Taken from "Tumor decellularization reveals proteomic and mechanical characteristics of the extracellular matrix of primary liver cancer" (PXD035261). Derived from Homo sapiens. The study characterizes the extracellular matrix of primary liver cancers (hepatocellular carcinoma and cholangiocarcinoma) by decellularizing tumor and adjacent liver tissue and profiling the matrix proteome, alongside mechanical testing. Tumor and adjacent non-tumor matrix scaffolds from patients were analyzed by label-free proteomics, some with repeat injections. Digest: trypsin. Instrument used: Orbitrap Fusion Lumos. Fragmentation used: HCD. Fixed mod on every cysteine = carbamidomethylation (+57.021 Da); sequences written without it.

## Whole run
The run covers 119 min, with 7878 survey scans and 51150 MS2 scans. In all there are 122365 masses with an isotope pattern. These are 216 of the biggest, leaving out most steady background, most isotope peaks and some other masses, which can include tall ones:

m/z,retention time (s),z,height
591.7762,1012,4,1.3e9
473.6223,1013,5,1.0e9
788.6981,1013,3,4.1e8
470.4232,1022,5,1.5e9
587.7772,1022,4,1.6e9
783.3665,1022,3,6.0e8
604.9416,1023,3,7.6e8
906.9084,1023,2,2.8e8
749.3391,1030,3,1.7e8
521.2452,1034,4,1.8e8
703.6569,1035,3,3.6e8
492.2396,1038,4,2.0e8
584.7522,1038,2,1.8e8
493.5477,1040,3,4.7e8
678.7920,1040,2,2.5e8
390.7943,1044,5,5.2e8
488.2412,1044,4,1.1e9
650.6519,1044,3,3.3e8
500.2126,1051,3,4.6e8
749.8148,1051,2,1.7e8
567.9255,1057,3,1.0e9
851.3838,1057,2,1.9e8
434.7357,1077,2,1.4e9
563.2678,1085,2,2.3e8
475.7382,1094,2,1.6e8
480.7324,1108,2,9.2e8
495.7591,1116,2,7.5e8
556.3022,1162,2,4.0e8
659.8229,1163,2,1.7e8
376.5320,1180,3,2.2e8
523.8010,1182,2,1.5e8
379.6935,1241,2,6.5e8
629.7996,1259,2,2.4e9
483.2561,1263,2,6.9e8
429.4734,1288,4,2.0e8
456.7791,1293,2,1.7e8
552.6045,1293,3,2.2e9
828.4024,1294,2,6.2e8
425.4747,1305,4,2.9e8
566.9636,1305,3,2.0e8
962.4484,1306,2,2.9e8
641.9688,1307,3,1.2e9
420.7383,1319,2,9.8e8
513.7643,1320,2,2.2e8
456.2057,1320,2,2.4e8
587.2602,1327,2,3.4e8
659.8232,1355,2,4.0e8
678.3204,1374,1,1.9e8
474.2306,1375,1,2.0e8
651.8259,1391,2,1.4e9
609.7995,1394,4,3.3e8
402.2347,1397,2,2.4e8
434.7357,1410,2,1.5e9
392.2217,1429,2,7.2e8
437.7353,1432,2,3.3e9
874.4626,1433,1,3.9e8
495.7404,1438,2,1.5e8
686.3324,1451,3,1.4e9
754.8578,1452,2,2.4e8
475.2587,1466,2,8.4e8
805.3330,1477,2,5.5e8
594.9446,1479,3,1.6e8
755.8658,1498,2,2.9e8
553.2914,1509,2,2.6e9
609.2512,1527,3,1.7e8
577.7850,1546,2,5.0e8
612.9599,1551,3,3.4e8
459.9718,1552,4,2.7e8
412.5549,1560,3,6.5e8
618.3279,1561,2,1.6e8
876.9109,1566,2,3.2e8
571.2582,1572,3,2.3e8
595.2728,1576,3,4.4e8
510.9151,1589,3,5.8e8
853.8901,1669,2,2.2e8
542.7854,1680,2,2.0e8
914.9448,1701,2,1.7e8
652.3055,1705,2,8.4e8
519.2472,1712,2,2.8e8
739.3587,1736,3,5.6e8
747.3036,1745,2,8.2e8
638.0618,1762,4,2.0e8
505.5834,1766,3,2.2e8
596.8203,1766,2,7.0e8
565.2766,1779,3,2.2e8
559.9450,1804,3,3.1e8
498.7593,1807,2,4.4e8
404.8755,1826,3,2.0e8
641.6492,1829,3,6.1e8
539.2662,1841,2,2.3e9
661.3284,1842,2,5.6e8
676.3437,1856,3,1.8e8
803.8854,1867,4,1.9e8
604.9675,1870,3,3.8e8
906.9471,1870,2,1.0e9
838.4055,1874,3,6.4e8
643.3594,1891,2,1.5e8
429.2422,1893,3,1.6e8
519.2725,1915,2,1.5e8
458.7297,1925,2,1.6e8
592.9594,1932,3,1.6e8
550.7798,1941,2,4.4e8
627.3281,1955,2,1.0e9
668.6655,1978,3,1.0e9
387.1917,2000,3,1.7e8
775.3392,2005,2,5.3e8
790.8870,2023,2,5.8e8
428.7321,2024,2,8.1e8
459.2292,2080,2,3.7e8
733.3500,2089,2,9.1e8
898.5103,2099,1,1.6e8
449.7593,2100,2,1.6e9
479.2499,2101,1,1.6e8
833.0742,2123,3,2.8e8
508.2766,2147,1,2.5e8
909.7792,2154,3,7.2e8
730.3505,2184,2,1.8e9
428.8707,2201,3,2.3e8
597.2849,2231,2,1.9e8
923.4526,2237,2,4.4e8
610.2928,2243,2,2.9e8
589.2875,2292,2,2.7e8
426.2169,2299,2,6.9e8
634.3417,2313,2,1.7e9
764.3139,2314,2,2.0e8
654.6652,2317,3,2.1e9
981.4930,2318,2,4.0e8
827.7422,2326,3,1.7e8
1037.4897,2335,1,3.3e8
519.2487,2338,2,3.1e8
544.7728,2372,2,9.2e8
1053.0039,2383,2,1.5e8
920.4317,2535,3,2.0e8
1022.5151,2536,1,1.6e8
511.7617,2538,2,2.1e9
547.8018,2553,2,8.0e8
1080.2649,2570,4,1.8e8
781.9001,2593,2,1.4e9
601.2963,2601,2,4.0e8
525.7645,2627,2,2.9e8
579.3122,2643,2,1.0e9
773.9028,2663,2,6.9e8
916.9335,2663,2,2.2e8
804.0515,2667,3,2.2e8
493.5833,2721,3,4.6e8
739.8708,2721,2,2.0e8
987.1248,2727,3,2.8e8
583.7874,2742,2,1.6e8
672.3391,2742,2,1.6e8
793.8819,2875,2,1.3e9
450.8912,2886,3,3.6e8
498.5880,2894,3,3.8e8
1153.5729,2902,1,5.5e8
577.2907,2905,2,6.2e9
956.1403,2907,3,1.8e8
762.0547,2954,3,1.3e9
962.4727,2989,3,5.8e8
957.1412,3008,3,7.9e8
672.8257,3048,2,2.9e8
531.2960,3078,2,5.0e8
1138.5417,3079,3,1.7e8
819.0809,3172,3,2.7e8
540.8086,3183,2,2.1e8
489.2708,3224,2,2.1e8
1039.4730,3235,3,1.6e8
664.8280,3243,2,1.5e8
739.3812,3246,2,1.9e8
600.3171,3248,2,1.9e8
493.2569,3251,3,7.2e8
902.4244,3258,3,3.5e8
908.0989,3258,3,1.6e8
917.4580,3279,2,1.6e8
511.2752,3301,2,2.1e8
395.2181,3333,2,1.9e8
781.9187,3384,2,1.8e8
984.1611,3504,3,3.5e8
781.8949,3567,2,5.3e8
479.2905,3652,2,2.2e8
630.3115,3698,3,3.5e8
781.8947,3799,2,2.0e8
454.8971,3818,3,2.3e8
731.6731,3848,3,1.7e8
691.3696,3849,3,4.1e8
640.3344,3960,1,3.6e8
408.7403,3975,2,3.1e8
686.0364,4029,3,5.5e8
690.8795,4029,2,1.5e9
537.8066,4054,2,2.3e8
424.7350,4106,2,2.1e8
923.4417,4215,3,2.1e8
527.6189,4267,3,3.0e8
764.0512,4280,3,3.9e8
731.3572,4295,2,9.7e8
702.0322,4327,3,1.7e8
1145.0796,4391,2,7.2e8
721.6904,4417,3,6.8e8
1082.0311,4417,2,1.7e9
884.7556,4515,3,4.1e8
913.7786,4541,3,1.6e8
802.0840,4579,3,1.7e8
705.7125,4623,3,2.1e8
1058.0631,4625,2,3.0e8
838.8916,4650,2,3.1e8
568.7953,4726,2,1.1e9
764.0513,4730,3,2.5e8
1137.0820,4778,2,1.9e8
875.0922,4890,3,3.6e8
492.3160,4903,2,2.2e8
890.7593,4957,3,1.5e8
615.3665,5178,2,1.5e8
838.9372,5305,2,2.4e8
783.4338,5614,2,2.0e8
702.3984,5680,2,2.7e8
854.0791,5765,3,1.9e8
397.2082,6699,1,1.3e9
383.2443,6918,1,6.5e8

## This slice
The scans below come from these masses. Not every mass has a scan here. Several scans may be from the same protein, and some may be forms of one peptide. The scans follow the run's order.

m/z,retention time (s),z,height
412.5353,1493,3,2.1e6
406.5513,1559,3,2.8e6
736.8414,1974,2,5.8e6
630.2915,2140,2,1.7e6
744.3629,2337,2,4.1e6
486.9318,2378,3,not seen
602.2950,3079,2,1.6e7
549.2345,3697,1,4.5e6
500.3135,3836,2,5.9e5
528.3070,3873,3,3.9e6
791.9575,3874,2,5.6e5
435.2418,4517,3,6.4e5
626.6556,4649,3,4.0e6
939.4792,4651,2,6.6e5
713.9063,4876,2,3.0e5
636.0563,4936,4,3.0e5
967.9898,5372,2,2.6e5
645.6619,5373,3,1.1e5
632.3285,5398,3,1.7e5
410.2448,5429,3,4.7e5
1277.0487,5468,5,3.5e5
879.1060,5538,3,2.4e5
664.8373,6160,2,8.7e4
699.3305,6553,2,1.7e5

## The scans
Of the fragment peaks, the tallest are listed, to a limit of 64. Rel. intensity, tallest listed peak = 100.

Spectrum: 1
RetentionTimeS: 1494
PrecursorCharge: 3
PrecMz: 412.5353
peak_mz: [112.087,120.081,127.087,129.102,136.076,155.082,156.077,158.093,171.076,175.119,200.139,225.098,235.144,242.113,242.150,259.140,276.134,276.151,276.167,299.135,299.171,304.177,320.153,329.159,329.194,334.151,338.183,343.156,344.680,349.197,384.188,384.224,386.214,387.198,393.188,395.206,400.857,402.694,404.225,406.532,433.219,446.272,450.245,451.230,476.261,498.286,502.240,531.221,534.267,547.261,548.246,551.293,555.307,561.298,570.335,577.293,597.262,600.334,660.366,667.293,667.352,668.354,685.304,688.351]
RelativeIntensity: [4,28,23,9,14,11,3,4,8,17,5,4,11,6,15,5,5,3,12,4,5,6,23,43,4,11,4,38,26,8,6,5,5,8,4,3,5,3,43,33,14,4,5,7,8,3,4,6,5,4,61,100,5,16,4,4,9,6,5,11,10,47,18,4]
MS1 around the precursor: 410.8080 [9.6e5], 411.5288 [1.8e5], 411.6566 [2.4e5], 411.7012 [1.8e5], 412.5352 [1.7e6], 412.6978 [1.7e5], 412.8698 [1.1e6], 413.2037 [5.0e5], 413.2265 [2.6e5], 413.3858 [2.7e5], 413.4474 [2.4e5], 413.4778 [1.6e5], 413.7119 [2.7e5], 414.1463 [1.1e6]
Proposed peptide: RFEN(deam)HFQTR
Certainty: secure
Explained peaks: y4 at 551.29, b4 at 548.25, y3 at 404.23, b5++ at 343.16, precursor-H2O+++ at 406.53, F immonium at 120.08, y5++ at 344.68, b5 at 685.30, y1 at 175.12, b3 at 433.22, y2 at 276.17, b5-H2O at 667.29, b5-H2O++ at 334.15, y3-NH3 at 387.20, b4-NH3 at 531.22, b2 at 304.18, y3-H2O at 386.21, y2-NH3 at 259.14, y4-NH3 at 534.27, FQ internal at 276.13, y1-NH3 at 158.09, y6-H2O++ at 393.19, R-NH3 immonium at 112.09, y5 at 688.35, y4++ at 276.15

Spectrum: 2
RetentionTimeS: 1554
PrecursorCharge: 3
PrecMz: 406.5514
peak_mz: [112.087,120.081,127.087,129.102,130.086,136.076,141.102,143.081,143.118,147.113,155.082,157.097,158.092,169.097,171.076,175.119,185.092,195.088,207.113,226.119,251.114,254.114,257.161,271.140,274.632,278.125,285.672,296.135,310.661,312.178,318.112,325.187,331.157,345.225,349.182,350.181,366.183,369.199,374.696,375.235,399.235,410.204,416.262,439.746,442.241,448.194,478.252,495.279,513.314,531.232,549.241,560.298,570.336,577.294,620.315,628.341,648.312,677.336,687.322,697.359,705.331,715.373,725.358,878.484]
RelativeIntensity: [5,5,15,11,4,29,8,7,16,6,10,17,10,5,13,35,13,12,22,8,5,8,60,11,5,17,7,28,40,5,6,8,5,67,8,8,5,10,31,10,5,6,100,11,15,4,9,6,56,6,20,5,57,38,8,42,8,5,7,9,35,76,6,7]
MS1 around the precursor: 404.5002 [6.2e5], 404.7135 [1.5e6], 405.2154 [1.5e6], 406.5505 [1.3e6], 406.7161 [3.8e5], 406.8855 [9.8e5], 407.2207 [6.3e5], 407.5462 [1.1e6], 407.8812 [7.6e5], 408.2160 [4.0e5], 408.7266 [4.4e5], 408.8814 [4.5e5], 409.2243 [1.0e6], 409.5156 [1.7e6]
Proposed peptide: LYWQGGPALGR
Certainty: probable
Explained peaks: y4 at 416.26, y3 at 345.23, y5++ at 257.16, y6 at 570.34, y5 at 513.31, y1 at 175.12, b6 at 705.33, Y immonium at 136.08, GP-CO internal at 127.09, GP internal at 155.08, y1-NH3 at 158.09, PA-CO internal at 141.10, a5 at 620.32, b5 at 648.31, GPA internal at 226.12, y6++ at 285.67, b6-H2O at 687.32, a6 at 677.34, y4-NH3 at 399.24, R-NH3 immonium at 112.09, PA internal at 169.10

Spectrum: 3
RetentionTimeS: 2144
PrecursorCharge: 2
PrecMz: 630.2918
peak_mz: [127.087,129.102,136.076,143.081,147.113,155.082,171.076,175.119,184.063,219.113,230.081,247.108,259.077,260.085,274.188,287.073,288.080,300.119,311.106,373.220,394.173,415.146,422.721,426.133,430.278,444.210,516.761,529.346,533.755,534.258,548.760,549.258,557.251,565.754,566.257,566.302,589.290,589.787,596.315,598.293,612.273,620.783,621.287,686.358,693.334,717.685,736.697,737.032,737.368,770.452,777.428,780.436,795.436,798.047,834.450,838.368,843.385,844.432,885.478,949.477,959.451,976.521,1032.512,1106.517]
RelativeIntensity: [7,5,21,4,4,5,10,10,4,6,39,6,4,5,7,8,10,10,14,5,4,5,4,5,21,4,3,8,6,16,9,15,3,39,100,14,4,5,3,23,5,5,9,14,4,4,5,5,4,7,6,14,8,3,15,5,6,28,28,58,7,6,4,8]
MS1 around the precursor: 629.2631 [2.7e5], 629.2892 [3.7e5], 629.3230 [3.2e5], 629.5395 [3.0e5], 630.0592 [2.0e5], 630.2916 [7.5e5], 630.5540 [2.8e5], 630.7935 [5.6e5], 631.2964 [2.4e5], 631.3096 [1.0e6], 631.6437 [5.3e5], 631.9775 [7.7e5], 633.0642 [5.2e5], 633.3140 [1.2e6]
Proposed peptide: YM(ox)DGM(ox)TVGVVR
Certainty: secure
Explained peaks: y9 at 949.48, y9-CH4SO at 885.48, precursor-CH4SO++ at 598.29, Y immonium at 136.08, y4 at 430.28, y8 at 834.45, b2 at 311.11, y1 at 175.12, precursor-H2O++ at 621.29, y10++ at 548.76, y5 at 529.35, y2 at 274.19, y8-CH4SO at 770.45, b2-CH4SO at 247.11, y7 at 777.43, b3 at 426.13, y10-CH4SO at 1032.51, y10-CH4SO++ at 516.76

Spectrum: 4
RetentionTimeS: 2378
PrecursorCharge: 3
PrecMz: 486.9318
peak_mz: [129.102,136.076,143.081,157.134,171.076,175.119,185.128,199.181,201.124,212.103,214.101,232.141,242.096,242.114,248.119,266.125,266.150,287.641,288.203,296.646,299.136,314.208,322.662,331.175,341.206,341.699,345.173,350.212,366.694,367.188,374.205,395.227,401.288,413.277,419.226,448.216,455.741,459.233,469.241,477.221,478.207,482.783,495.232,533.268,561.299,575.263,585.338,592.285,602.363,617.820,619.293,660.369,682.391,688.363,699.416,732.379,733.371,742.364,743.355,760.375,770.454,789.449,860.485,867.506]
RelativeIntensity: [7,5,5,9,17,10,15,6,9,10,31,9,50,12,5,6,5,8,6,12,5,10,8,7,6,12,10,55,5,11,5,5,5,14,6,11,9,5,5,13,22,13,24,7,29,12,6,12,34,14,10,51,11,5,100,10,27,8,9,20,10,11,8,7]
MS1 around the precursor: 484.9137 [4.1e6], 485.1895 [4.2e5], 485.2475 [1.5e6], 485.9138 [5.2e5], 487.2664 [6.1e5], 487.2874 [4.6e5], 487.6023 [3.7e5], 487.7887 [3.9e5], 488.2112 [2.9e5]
Proposed peptide: QTHQPPAPNSLIR
Certainty: secure
Explained peaks: y6 at 699.42, y6++ at 350.21, y5 at 602.36, b4 at 495.23, b4-NH3 at 478.21, b7 at 760.38, b4-H2O at 477.22, y9++ at 482.78, b5++ at 296.65, b5 at 592.29, b5-NH3 at 575.26, y6-NH3++ at 341.70, y6-NH3 at 682.39, y1 at 175.12, a7 at 732.38, b6++ at 345.17, SLI internal at 314.21, b2-H2O at 212.10, y7 at 770.45, b7-NH3 at 743.36, SL internal at 201.12, b7-H2O at 742.36, b5-H2O++ at 287.64, y8 at 867.51, y2 at 288.20, y6-H2O++ at 341.21, y5-NH3 at 585.34, HQ internal at 266.13, y3 at 401.29, PNS internal at 299.14, PPA internal at 266.15, b4++ at 248.12

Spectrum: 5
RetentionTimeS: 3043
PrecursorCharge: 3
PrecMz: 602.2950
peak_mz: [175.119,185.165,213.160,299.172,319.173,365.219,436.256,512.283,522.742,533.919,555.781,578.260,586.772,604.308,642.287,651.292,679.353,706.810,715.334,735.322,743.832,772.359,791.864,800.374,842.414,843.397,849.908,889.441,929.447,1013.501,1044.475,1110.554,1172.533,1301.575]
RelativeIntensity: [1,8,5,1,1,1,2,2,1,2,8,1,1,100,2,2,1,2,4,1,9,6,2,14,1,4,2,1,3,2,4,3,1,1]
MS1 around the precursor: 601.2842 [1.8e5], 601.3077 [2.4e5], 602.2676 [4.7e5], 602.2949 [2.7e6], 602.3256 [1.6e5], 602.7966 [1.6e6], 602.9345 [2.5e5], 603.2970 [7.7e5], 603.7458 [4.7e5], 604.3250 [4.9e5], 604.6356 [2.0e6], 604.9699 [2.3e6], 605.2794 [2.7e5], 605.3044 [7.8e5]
Proposed peptide: unassigned

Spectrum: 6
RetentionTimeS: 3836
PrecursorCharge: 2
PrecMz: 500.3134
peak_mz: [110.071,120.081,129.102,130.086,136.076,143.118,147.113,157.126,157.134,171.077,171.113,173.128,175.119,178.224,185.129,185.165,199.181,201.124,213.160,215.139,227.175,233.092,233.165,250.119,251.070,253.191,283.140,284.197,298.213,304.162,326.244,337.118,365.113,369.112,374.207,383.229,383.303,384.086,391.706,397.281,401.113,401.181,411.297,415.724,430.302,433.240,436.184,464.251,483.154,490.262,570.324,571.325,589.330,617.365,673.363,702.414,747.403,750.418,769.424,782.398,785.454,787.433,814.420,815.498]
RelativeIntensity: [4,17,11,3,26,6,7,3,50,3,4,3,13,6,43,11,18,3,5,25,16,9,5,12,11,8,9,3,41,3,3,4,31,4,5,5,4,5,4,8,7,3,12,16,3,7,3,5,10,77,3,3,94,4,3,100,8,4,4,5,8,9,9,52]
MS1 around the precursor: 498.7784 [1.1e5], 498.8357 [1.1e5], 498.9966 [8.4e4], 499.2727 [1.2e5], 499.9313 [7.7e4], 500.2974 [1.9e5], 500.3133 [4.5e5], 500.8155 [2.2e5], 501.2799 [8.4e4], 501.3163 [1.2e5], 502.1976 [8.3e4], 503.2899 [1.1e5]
Proposed peptide: ALILVDSLR
Certainty: secure
Explained peaks: y6 at 702.41, y5 at 589.33, y4 at 490.26, y7 at 815.50, a2 at 157.13, b2 at 185.13, b3 at 298.21, LI-CO internal at 199.18, LI internal at 227.18, y1 at 175.12, b4 at 411.30, LV-CO internal at 185.17, LV internal at 213.16, a4 at 383.30, y5-H2O at 571.33, SL internal at 201.12, ILV internal at 326.24, SL-CO internal at 173.13

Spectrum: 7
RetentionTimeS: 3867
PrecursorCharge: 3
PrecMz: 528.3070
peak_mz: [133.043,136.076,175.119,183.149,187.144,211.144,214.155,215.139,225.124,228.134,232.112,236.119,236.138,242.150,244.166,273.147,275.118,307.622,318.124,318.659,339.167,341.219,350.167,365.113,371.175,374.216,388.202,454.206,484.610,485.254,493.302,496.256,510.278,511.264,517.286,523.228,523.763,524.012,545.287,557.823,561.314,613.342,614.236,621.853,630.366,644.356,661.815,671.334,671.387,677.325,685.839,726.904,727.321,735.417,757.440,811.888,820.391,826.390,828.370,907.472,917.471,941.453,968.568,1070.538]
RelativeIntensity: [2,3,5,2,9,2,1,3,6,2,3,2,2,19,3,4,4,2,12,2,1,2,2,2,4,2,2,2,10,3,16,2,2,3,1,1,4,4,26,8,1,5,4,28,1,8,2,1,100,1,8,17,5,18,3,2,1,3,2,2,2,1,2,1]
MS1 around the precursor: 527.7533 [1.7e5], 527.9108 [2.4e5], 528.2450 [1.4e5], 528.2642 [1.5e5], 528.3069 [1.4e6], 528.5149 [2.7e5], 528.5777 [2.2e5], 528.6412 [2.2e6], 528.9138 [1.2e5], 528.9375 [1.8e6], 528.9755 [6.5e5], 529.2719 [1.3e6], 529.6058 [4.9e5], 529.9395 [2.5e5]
Proposed peptide: IQVQEPFTRPVLR
Certainty: secure
Explained peaks: y11++ at 671.39, y10++ at 621.85, b2 at 242.15, y12++ at 735.42, y12-NH3++ at 726.90, y8++ at 493.30, y9++ at 557.82, b2-NH3 at 225.12, y10-NH3++ at 613.34, y1 at 175.12, y8-NH3 at 968.57, b3 at 341.22, QV internal at 228.13, a2 at 214.16

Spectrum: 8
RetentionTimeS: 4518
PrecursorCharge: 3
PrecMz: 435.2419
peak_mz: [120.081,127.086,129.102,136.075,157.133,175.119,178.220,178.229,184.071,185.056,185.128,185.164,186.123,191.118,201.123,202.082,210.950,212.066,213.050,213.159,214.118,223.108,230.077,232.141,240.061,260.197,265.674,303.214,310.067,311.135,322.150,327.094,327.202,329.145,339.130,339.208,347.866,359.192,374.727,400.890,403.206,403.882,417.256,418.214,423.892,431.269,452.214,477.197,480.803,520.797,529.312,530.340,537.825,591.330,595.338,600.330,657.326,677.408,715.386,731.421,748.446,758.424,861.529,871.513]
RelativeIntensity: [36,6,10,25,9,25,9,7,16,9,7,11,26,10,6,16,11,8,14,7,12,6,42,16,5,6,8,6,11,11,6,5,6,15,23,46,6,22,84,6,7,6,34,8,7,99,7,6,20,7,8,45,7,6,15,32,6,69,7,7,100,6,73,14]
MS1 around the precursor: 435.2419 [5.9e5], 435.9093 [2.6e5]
Proposed peptide: NDNVLAFLNKR
Certainty: secure
Explained peaks: y6 at 748.45, y7++ at 431.27, y6++ at 374.73, y7 at 861.53, y5 at 677.41, y5++ at 339.21, y4 at 530.34, b2 at 230.08, F immonium at 120.08, y3 at 417.26, NV-CO internal at 186.12, y1 at 175.12, y8++ at 480.80, a2 at 202.08, y10++ at 595.34, DNV internal at 329.15, b2-NH3 at 213.05, NV internal at 214.12, VL-CO internal at 185.16, LA-CO internal at 157.13, b2-H2O at 212.07, y9-NH3++ at 529.31, y4++ at 265.67, VL internal at 213.16, y9++ at 537.83, LA internal at 185.13, y6-NH3 at 731.42, NVL internal at 327.20, y2 at 303.21, b3-NH3 at 327.09

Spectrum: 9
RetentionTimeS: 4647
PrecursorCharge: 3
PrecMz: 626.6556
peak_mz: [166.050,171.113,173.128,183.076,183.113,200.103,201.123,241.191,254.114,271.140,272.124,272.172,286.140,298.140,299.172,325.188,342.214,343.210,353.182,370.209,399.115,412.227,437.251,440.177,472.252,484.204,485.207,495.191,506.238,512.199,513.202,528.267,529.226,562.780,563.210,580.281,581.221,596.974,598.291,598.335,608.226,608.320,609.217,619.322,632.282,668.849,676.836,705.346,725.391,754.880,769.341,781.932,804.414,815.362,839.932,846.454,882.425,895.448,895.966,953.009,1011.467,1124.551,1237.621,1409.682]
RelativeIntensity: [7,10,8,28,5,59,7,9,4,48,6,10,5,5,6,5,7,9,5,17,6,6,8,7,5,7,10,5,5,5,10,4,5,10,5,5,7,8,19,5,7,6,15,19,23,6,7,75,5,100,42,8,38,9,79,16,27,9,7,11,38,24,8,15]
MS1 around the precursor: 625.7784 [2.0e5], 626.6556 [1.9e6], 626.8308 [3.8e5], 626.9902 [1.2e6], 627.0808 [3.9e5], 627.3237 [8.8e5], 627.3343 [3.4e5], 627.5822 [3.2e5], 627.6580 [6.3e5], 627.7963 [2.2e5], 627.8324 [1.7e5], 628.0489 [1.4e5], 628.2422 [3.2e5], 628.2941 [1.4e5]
Proposed peptide: AQAVVGDLLELHCEAPR
Certainty: secure
Explained peaks: y13++ at 754.88, y15++ at 839.93, y12++ at 705.35, b2 at 200.10, b3 at 271.14, y6 at 769.34, y14++ at 804.41, y8 at 1011.47, b2-NH3 at 183.08, y7 at 882.43, y9 at 1124.55, y5 at 632.28, y10++ at 619.32, b4 at 370.21, y12 at 1409.68, y9++ at 562.78, AV internal at 171.11, y2 at 272.17, y3 at 343.21, y16-NH3++ at 895.45, y11++ at 676.84, a4 at 342.21, VGD internal at 272.12, QAV internal at 299.17, GDL internal at 286.14, y4 at 472.25, y8++ at 506.24, EAP internal at 298.14, b4-NH3 at 353.18, b3-NH3 at 254.11

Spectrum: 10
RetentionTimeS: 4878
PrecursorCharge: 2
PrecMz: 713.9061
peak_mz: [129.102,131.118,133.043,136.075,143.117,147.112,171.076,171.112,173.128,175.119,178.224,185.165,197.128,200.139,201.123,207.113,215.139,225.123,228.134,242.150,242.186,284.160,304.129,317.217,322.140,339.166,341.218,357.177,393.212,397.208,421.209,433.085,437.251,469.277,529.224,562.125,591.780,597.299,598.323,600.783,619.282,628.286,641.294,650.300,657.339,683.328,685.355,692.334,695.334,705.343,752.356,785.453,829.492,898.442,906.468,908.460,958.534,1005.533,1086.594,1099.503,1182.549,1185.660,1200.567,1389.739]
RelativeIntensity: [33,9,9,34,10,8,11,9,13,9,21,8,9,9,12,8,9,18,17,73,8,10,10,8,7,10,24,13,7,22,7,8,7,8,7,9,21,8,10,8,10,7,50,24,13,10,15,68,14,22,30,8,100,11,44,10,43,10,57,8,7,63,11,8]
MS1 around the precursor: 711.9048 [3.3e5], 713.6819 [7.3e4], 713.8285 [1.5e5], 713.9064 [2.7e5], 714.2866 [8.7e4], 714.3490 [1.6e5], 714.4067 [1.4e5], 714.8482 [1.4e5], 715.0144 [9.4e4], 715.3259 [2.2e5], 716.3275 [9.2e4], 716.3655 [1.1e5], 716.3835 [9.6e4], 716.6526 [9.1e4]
Proposed peptide: IQVQEPFTRPVL
Certainty: favoured
Explained peaks: y7 at 829.49, b2 at 242.15, y10 at 1185.66, y9 at 1086.59, y8 at 958.53, b3 at 341.22, b2-NH3 at 225.12, VQE internal at 357.18, b5 at 598.32, VQE-H2O internal at 339.17, b4 at 469.28

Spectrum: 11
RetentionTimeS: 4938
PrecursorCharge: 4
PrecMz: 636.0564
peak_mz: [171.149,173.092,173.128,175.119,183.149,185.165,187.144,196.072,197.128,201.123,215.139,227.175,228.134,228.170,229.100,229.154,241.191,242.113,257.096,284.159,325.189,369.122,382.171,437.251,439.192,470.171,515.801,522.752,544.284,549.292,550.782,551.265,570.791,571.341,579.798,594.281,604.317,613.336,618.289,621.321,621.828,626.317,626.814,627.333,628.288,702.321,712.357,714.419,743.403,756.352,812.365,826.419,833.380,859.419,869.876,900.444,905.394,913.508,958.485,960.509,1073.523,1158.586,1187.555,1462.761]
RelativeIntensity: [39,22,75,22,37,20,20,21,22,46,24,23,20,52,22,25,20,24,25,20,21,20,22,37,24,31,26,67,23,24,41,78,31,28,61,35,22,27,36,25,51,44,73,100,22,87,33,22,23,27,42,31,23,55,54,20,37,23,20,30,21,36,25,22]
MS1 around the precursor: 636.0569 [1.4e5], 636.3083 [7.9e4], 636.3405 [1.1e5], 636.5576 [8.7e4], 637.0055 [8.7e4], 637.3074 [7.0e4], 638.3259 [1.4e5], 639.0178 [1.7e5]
Proposed peptide: VVTVFSVADGYSENN(deam)VFYGHHAK
Certainty: favoured
Alternatives: VVTVFSVADGYSEN(deam)NVFYGHHAK (outside chance)
Localization is not certain.
Explained peaks for the leading candidate: y12++ at 702.32, y7 at 859.42, y15++ at 869.88, y2-NH3 at 201.12, y14++ at 812.37, a2 at 171.15, y16++ at 905.39, y10++ at 594.28, y6 at 712.36, y10 at 1187.56, y5 at 549.29, b7-H2O at 714.42, y9 at 1073.52, y8 at 958.49

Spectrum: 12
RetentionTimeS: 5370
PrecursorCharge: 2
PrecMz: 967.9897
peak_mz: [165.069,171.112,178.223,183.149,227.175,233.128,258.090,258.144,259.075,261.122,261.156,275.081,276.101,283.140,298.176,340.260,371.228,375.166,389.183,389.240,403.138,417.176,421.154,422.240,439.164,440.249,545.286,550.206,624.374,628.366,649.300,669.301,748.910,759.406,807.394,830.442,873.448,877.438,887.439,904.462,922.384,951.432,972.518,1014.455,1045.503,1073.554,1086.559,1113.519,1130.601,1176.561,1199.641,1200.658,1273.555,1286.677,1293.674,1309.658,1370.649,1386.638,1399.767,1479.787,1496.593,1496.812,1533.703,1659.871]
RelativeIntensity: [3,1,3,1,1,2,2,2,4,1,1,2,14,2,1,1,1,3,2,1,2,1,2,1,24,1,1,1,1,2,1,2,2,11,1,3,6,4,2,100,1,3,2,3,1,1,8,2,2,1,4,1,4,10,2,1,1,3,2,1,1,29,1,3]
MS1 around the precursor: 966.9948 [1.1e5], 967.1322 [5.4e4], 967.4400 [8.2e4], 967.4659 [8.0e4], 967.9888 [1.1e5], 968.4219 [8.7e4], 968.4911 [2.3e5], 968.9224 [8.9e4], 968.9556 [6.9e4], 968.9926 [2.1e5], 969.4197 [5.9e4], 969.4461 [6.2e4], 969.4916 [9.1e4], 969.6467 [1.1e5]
Proposed peptide: M(ox)QYPISINVNPCIELK
Certainty: secure
Explained peaks: y13 at 1496.81, b3 at 439.16, b2 at 276.10, y6 at 759.41, y11 at 1286.68, y9 at 1086.56, y7 at 873.45, b2-NH3 at 259.08, y10 at 1199.64, y14++ at 830.44, y14 at 1659.87, b3-CH4SO at 375.17, y13++ at 748.91, b3-H2O at 421.15, YP-CO internal at 233.13, y12 at 1399.77, b2-H2O at 258.09, y8 at 972.52, QYP internal at 389.18, PISINV internal at 624.37, y13-NH3 at 1479.79, y3 at 389.24, y3-H2O at 371.23, b10 at 1176.56, YP internal at 261.12, PIS internal at 298.18, b9-NH3 at 1045.50, b5 at 649.30

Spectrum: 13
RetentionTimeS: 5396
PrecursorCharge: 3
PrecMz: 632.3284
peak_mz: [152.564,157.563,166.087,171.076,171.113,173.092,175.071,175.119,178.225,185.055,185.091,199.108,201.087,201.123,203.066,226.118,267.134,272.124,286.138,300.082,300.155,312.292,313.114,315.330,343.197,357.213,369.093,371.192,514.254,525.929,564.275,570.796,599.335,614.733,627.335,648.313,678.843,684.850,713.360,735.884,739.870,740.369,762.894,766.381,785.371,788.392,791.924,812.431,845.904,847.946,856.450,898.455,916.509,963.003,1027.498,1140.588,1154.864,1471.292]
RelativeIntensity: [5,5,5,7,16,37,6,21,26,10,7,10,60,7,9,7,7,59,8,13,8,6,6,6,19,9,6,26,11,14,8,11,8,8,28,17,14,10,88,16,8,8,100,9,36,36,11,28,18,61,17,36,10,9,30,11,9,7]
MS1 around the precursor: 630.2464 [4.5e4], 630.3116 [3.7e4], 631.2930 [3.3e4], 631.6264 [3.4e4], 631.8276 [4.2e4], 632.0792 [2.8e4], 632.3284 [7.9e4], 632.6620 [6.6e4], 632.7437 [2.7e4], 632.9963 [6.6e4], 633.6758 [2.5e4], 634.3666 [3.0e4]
Proposed peptide: AQ(deam)AVVGDLLELHCEALR
Certainty: probable
Explained peaks: y13++ at 762.89, y12++ at 713.36, y15++ at 847.95, b2 at 201.09, b3 at 272.12, a2 at 173.09, y7 at 898.46, y6 at 785.37, y8 at 1027.50, y14++ at 812.43, y10++ at 627.34, b4 at 371.19, y1 at 175.12, a4 at 343.20, y5 at 648.31, AV internal at 171.11, y9++ at 570.80, y8++ at 514.25, y9 at 1140.59, y11++ at 684.85, Q(deam)AV internal at 300.16, GDL internal at 286.14

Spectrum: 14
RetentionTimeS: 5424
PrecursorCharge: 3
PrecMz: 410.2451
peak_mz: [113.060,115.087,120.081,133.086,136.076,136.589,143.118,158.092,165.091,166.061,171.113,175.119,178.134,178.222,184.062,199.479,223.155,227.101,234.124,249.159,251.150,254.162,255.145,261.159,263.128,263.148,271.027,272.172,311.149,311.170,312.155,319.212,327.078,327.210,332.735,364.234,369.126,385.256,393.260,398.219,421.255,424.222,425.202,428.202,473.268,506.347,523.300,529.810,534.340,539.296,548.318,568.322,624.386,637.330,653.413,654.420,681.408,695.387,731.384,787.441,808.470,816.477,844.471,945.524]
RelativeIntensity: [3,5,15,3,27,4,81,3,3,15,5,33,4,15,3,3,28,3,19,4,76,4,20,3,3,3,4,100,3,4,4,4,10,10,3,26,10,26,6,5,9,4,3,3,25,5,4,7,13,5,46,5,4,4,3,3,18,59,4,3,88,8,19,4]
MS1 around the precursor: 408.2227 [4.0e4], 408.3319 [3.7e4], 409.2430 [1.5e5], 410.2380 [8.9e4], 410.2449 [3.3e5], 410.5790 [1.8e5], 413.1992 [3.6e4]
Proposed peptide: GLLHIFYIPR
Certainty: secure
Explained peaks: y2 at 272.17, y6 at 808.47, a2 at 143.12, LH internal at 251.15, y5 at 695.39, y4 at 548.32, y1 at 175.12, LH-CO internal at 223.16, Y immonium at 136.08, y3 at 385.26, LLH internal at 364.23, y7++ at 473.27, y2-NH3 at 255.15, b7 at 844.47, b6 at 681.41, F immonium at 120.08, b5 at 534.34, b4 at 421.26, a7 at 816.48, y8++ at 529.81, a4 at 393.26, a5 at 506.35, HIF internal at 398.22, b2 at 171.11, y7 at 945.52, y2-H2O at 254.16, y2++ at 136.59, IFY internal at 424.22, y1-NH3 at 158.09, a6 at 653.41, IF internal at 261.16

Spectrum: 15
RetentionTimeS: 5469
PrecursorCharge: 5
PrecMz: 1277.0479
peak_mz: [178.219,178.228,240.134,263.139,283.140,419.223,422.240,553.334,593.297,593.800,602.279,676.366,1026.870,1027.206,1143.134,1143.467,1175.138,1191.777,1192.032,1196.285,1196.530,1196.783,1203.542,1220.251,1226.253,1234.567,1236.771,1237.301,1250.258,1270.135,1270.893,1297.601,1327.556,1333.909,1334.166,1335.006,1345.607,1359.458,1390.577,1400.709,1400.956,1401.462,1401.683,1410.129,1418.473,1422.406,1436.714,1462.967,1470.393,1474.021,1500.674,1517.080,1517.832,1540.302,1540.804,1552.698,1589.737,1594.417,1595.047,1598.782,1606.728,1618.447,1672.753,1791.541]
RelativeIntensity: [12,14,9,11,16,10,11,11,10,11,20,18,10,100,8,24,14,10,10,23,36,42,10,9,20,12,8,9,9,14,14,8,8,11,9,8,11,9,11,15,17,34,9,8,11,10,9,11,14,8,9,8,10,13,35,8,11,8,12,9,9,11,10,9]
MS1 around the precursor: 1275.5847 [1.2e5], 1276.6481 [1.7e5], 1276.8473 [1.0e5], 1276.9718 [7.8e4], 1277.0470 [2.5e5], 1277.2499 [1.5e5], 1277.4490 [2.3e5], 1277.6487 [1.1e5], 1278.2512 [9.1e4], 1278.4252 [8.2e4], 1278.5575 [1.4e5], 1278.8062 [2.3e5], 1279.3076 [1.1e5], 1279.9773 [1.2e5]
Proposed peptide: unassigned

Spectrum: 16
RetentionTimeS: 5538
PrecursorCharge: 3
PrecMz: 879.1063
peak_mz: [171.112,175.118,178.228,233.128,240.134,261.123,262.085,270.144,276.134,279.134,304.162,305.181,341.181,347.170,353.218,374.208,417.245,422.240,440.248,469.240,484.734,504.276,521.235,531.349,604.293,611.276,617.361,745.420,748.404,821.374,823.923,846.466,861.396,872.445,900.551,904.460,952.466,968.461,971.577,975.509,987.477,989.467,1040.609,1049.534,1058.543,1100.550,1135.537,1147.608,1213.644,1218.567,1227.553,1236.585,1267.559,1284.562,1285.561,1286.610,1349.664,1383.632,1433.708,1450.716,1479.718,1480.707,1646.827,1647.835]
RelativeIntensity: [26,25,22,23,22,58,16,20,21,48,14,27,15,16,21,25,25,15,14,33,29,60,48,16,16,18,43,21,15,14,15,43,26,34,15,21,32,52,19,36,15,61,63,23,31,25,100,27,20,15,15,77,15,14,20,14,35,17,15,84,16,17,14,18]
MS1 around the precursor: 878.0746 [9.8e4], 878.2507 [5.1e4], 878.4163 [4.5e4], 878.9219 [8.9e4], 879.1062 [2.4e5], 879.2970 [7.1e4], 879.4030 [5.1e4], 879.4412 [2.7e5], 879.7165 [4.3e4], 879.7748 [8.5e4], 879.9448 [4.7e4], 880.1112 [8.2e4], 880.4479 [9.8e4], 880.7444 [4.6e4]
Proposed peptide: ASSFQPISGNPVTLTCETQLSLER
Certainty: secure
Explained peaks: y9 at 1135.54, y12 at 1450.72, y10 at 1236.59, b10 at 989.47, y4 at 504.28, b5 at 521.24, y5 at 617.36, y7 at 846.47, y8 at 975.51, y11 at 1349.66, PISGN internal at 469.24, y1 at 175.12, y3 at 417.25, y19-NH3++ at 1049.53, FQ internal at 276.13, y6 at 745.42, y14 isotope at 1647.84, TC internal at 262.09, y14++ at 823.92, y10-H2O at 1218.57, y2 at 304.16, y14 at 1646.83

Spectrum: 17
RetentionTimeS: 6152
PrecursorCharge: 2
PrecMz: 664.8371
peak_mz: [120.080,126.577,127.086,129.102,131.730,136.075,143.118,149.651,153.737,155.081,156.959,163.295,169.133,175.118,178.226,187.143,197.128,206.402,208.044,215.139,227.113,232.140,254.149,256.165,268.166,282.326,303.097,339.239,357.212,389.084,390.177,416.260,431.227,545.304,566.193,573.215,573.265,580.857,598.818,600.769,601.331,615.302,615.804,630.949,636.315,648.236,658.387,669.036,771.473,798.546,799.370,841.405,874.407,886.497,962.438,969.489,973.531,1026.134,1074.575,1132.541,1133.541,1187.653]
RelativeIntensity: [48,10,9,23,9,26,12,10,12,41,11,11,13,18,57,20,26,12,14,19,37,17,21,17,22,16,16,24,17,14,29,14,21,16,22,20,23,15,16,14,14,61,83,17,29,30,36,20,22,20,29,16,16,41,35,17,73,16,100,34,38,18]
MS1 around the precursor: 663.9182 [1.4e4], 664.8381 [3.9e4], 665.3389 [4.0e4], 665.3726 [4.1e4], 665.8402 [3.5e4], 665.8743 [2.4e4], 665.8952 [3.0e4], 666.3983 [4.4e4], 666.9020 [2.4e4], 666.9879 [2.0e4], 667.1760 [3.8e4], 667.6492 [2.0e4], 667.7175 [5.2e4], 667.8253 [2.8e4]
Proposed peptide: VPGLYYFVYHA
Certainty: secure
Explained peaks: y10++ isotope at 615.80, y10++ at 615.30, F immonium at 120.08, y9 isotope at 1133.54, y2 at 227.11, y7 at 962.44, y9 at 1132.54, y6 at 799.37, y3 at 390.18, y5 at 636.32, b2 at 197.13, Y immonium at 136.08, YYFV internal at 573.27, PGL internal at 268.17, b3 at 254.15, PGLY internal at 431.23, a2 at 169.13

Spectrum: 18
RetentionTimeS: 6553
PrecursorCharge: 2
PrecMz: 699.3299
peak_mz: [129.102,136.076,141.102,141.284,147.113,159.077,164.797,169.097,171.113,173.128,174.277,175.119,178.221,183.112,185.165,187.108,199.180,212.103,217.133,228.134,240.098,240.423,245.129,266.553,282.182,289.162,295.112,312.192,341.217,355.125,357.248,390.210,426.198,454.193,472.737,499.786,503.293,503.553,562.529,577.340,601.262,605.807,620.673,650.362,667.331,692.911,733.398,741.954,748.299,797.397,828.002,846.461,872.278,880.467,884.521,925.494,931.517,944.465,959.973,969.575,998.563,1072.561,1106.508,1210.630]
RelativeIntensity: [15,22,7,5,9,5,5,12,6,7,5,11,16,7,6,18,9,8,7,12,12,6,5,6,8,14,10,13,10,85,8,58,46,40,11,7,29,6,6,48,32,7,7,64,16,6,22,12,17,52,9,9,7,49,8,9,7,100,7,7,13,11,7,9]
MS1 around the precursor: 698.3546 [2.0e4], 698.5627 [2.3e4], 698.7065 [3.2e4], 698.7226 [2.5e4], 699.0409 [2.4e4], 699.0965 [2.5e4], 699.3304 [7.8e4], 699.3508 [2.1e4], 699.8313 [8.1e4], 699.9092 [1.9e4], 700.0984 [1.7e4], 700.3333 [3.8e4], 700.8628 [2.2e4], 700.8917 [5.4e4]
Proposed peptide: (pyro)-QQDVFM(ox)FLTNR
Certainty: secure
Explained peaks: y7 at 944.47, b3 at 355.13, y5 at 650.36, y3 at 390.21, y6 at 797.40, y7-CH4SO at 880.47, a4 at 426.20, b4 at 454.19, b5 at 601.26, y4 at 503.29, y6-CH4SO at 733.40, b6 at 748.30, precursor-CH4SO++ at 667.33, y2 at 289.16, b2 at 240.10, y7++ at 472.74, y1 at 175.12, FM(ox) internal at 295.11, a2 at 212.10

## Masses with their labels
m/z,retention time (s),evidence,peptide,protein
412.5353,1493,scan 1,RFEN(deam)HFQTR,DNAJB9
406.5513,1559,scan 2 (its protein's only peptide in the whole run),LYWQGGPALGR,CD70 (rests on one peptide)
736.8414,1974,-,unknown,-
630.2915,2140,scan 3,YM(ox)DGM(ox)TVGVVR,FBLN1
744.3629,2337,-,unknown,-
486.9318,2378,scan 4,QTHQPPAPNSLIR,C1QC
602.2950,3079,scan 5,unknown,-
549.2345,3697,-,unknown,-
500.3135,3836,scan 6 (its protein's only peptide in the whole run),ALILVDSLR,CASP5 (rests on one peptide)
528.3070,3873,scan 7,IQVQEPFTRPVLR,FCRL5
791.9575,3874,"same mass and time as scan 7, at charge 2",IQVQEPFTRPVLR,FCRL5
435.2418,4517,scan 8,NDNVLAFLNKR,FCRL5
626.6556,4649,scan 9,AQAVVGDLLELHCEAPR,FCRL5
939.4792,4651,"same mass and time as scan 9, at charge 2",AQAVVGDLLELHCEAPR,FCRL5
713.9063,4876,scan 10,IQVQEPFTRPVL (uncertain),"FCRL5, if the peptide is right"
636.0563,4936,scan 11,VVTVFSVADGYSENN(deam)VFYGHHAK (site uncertain),WDR1
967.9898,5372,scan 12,M(ox)QYPISINVNPCIELK,LY96
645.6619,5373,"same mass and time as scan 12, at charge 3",M(ox)QYPISINVNPCIELK,LY96
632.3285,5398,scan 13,AQ(deam)AVVGDLLELHCEALR,FCRL5
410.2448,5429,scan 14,GLLHIFYIPR,LY96
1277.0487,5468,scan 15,unknown,-
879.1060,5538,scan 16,ASSFQPISGNPVTLTCETQLSLER,FCRL5
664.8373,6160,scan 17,VPGLYYFVYHA,C1QC
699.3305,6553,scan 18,(pyro)-QQDVFM(ox)FLTNR,PLOD1

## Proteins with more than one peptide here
- Scans 4 and 17: 2 peptides of Complement C1q subcomponent subunit C (C1QC, P02747). These scans cover residues 127-139 and 162-172 of its 245 residues.
- Scans 7, 8, 9, 13 and 16: 5 peptides of Fc receptor-like protein 5 (FCRL5, Q96RD9). These scans cover residues 138-148, 183-219, 575-591 and 668-684 of its 977 residues. Scan 10 may belong here too.
- Scans 12 and 14: 2 peptides of Lymphocyte antigen 96 (LY96, Q9Y6Y9). These scans cover residues 40-55 and 59-68 of its 160 residues.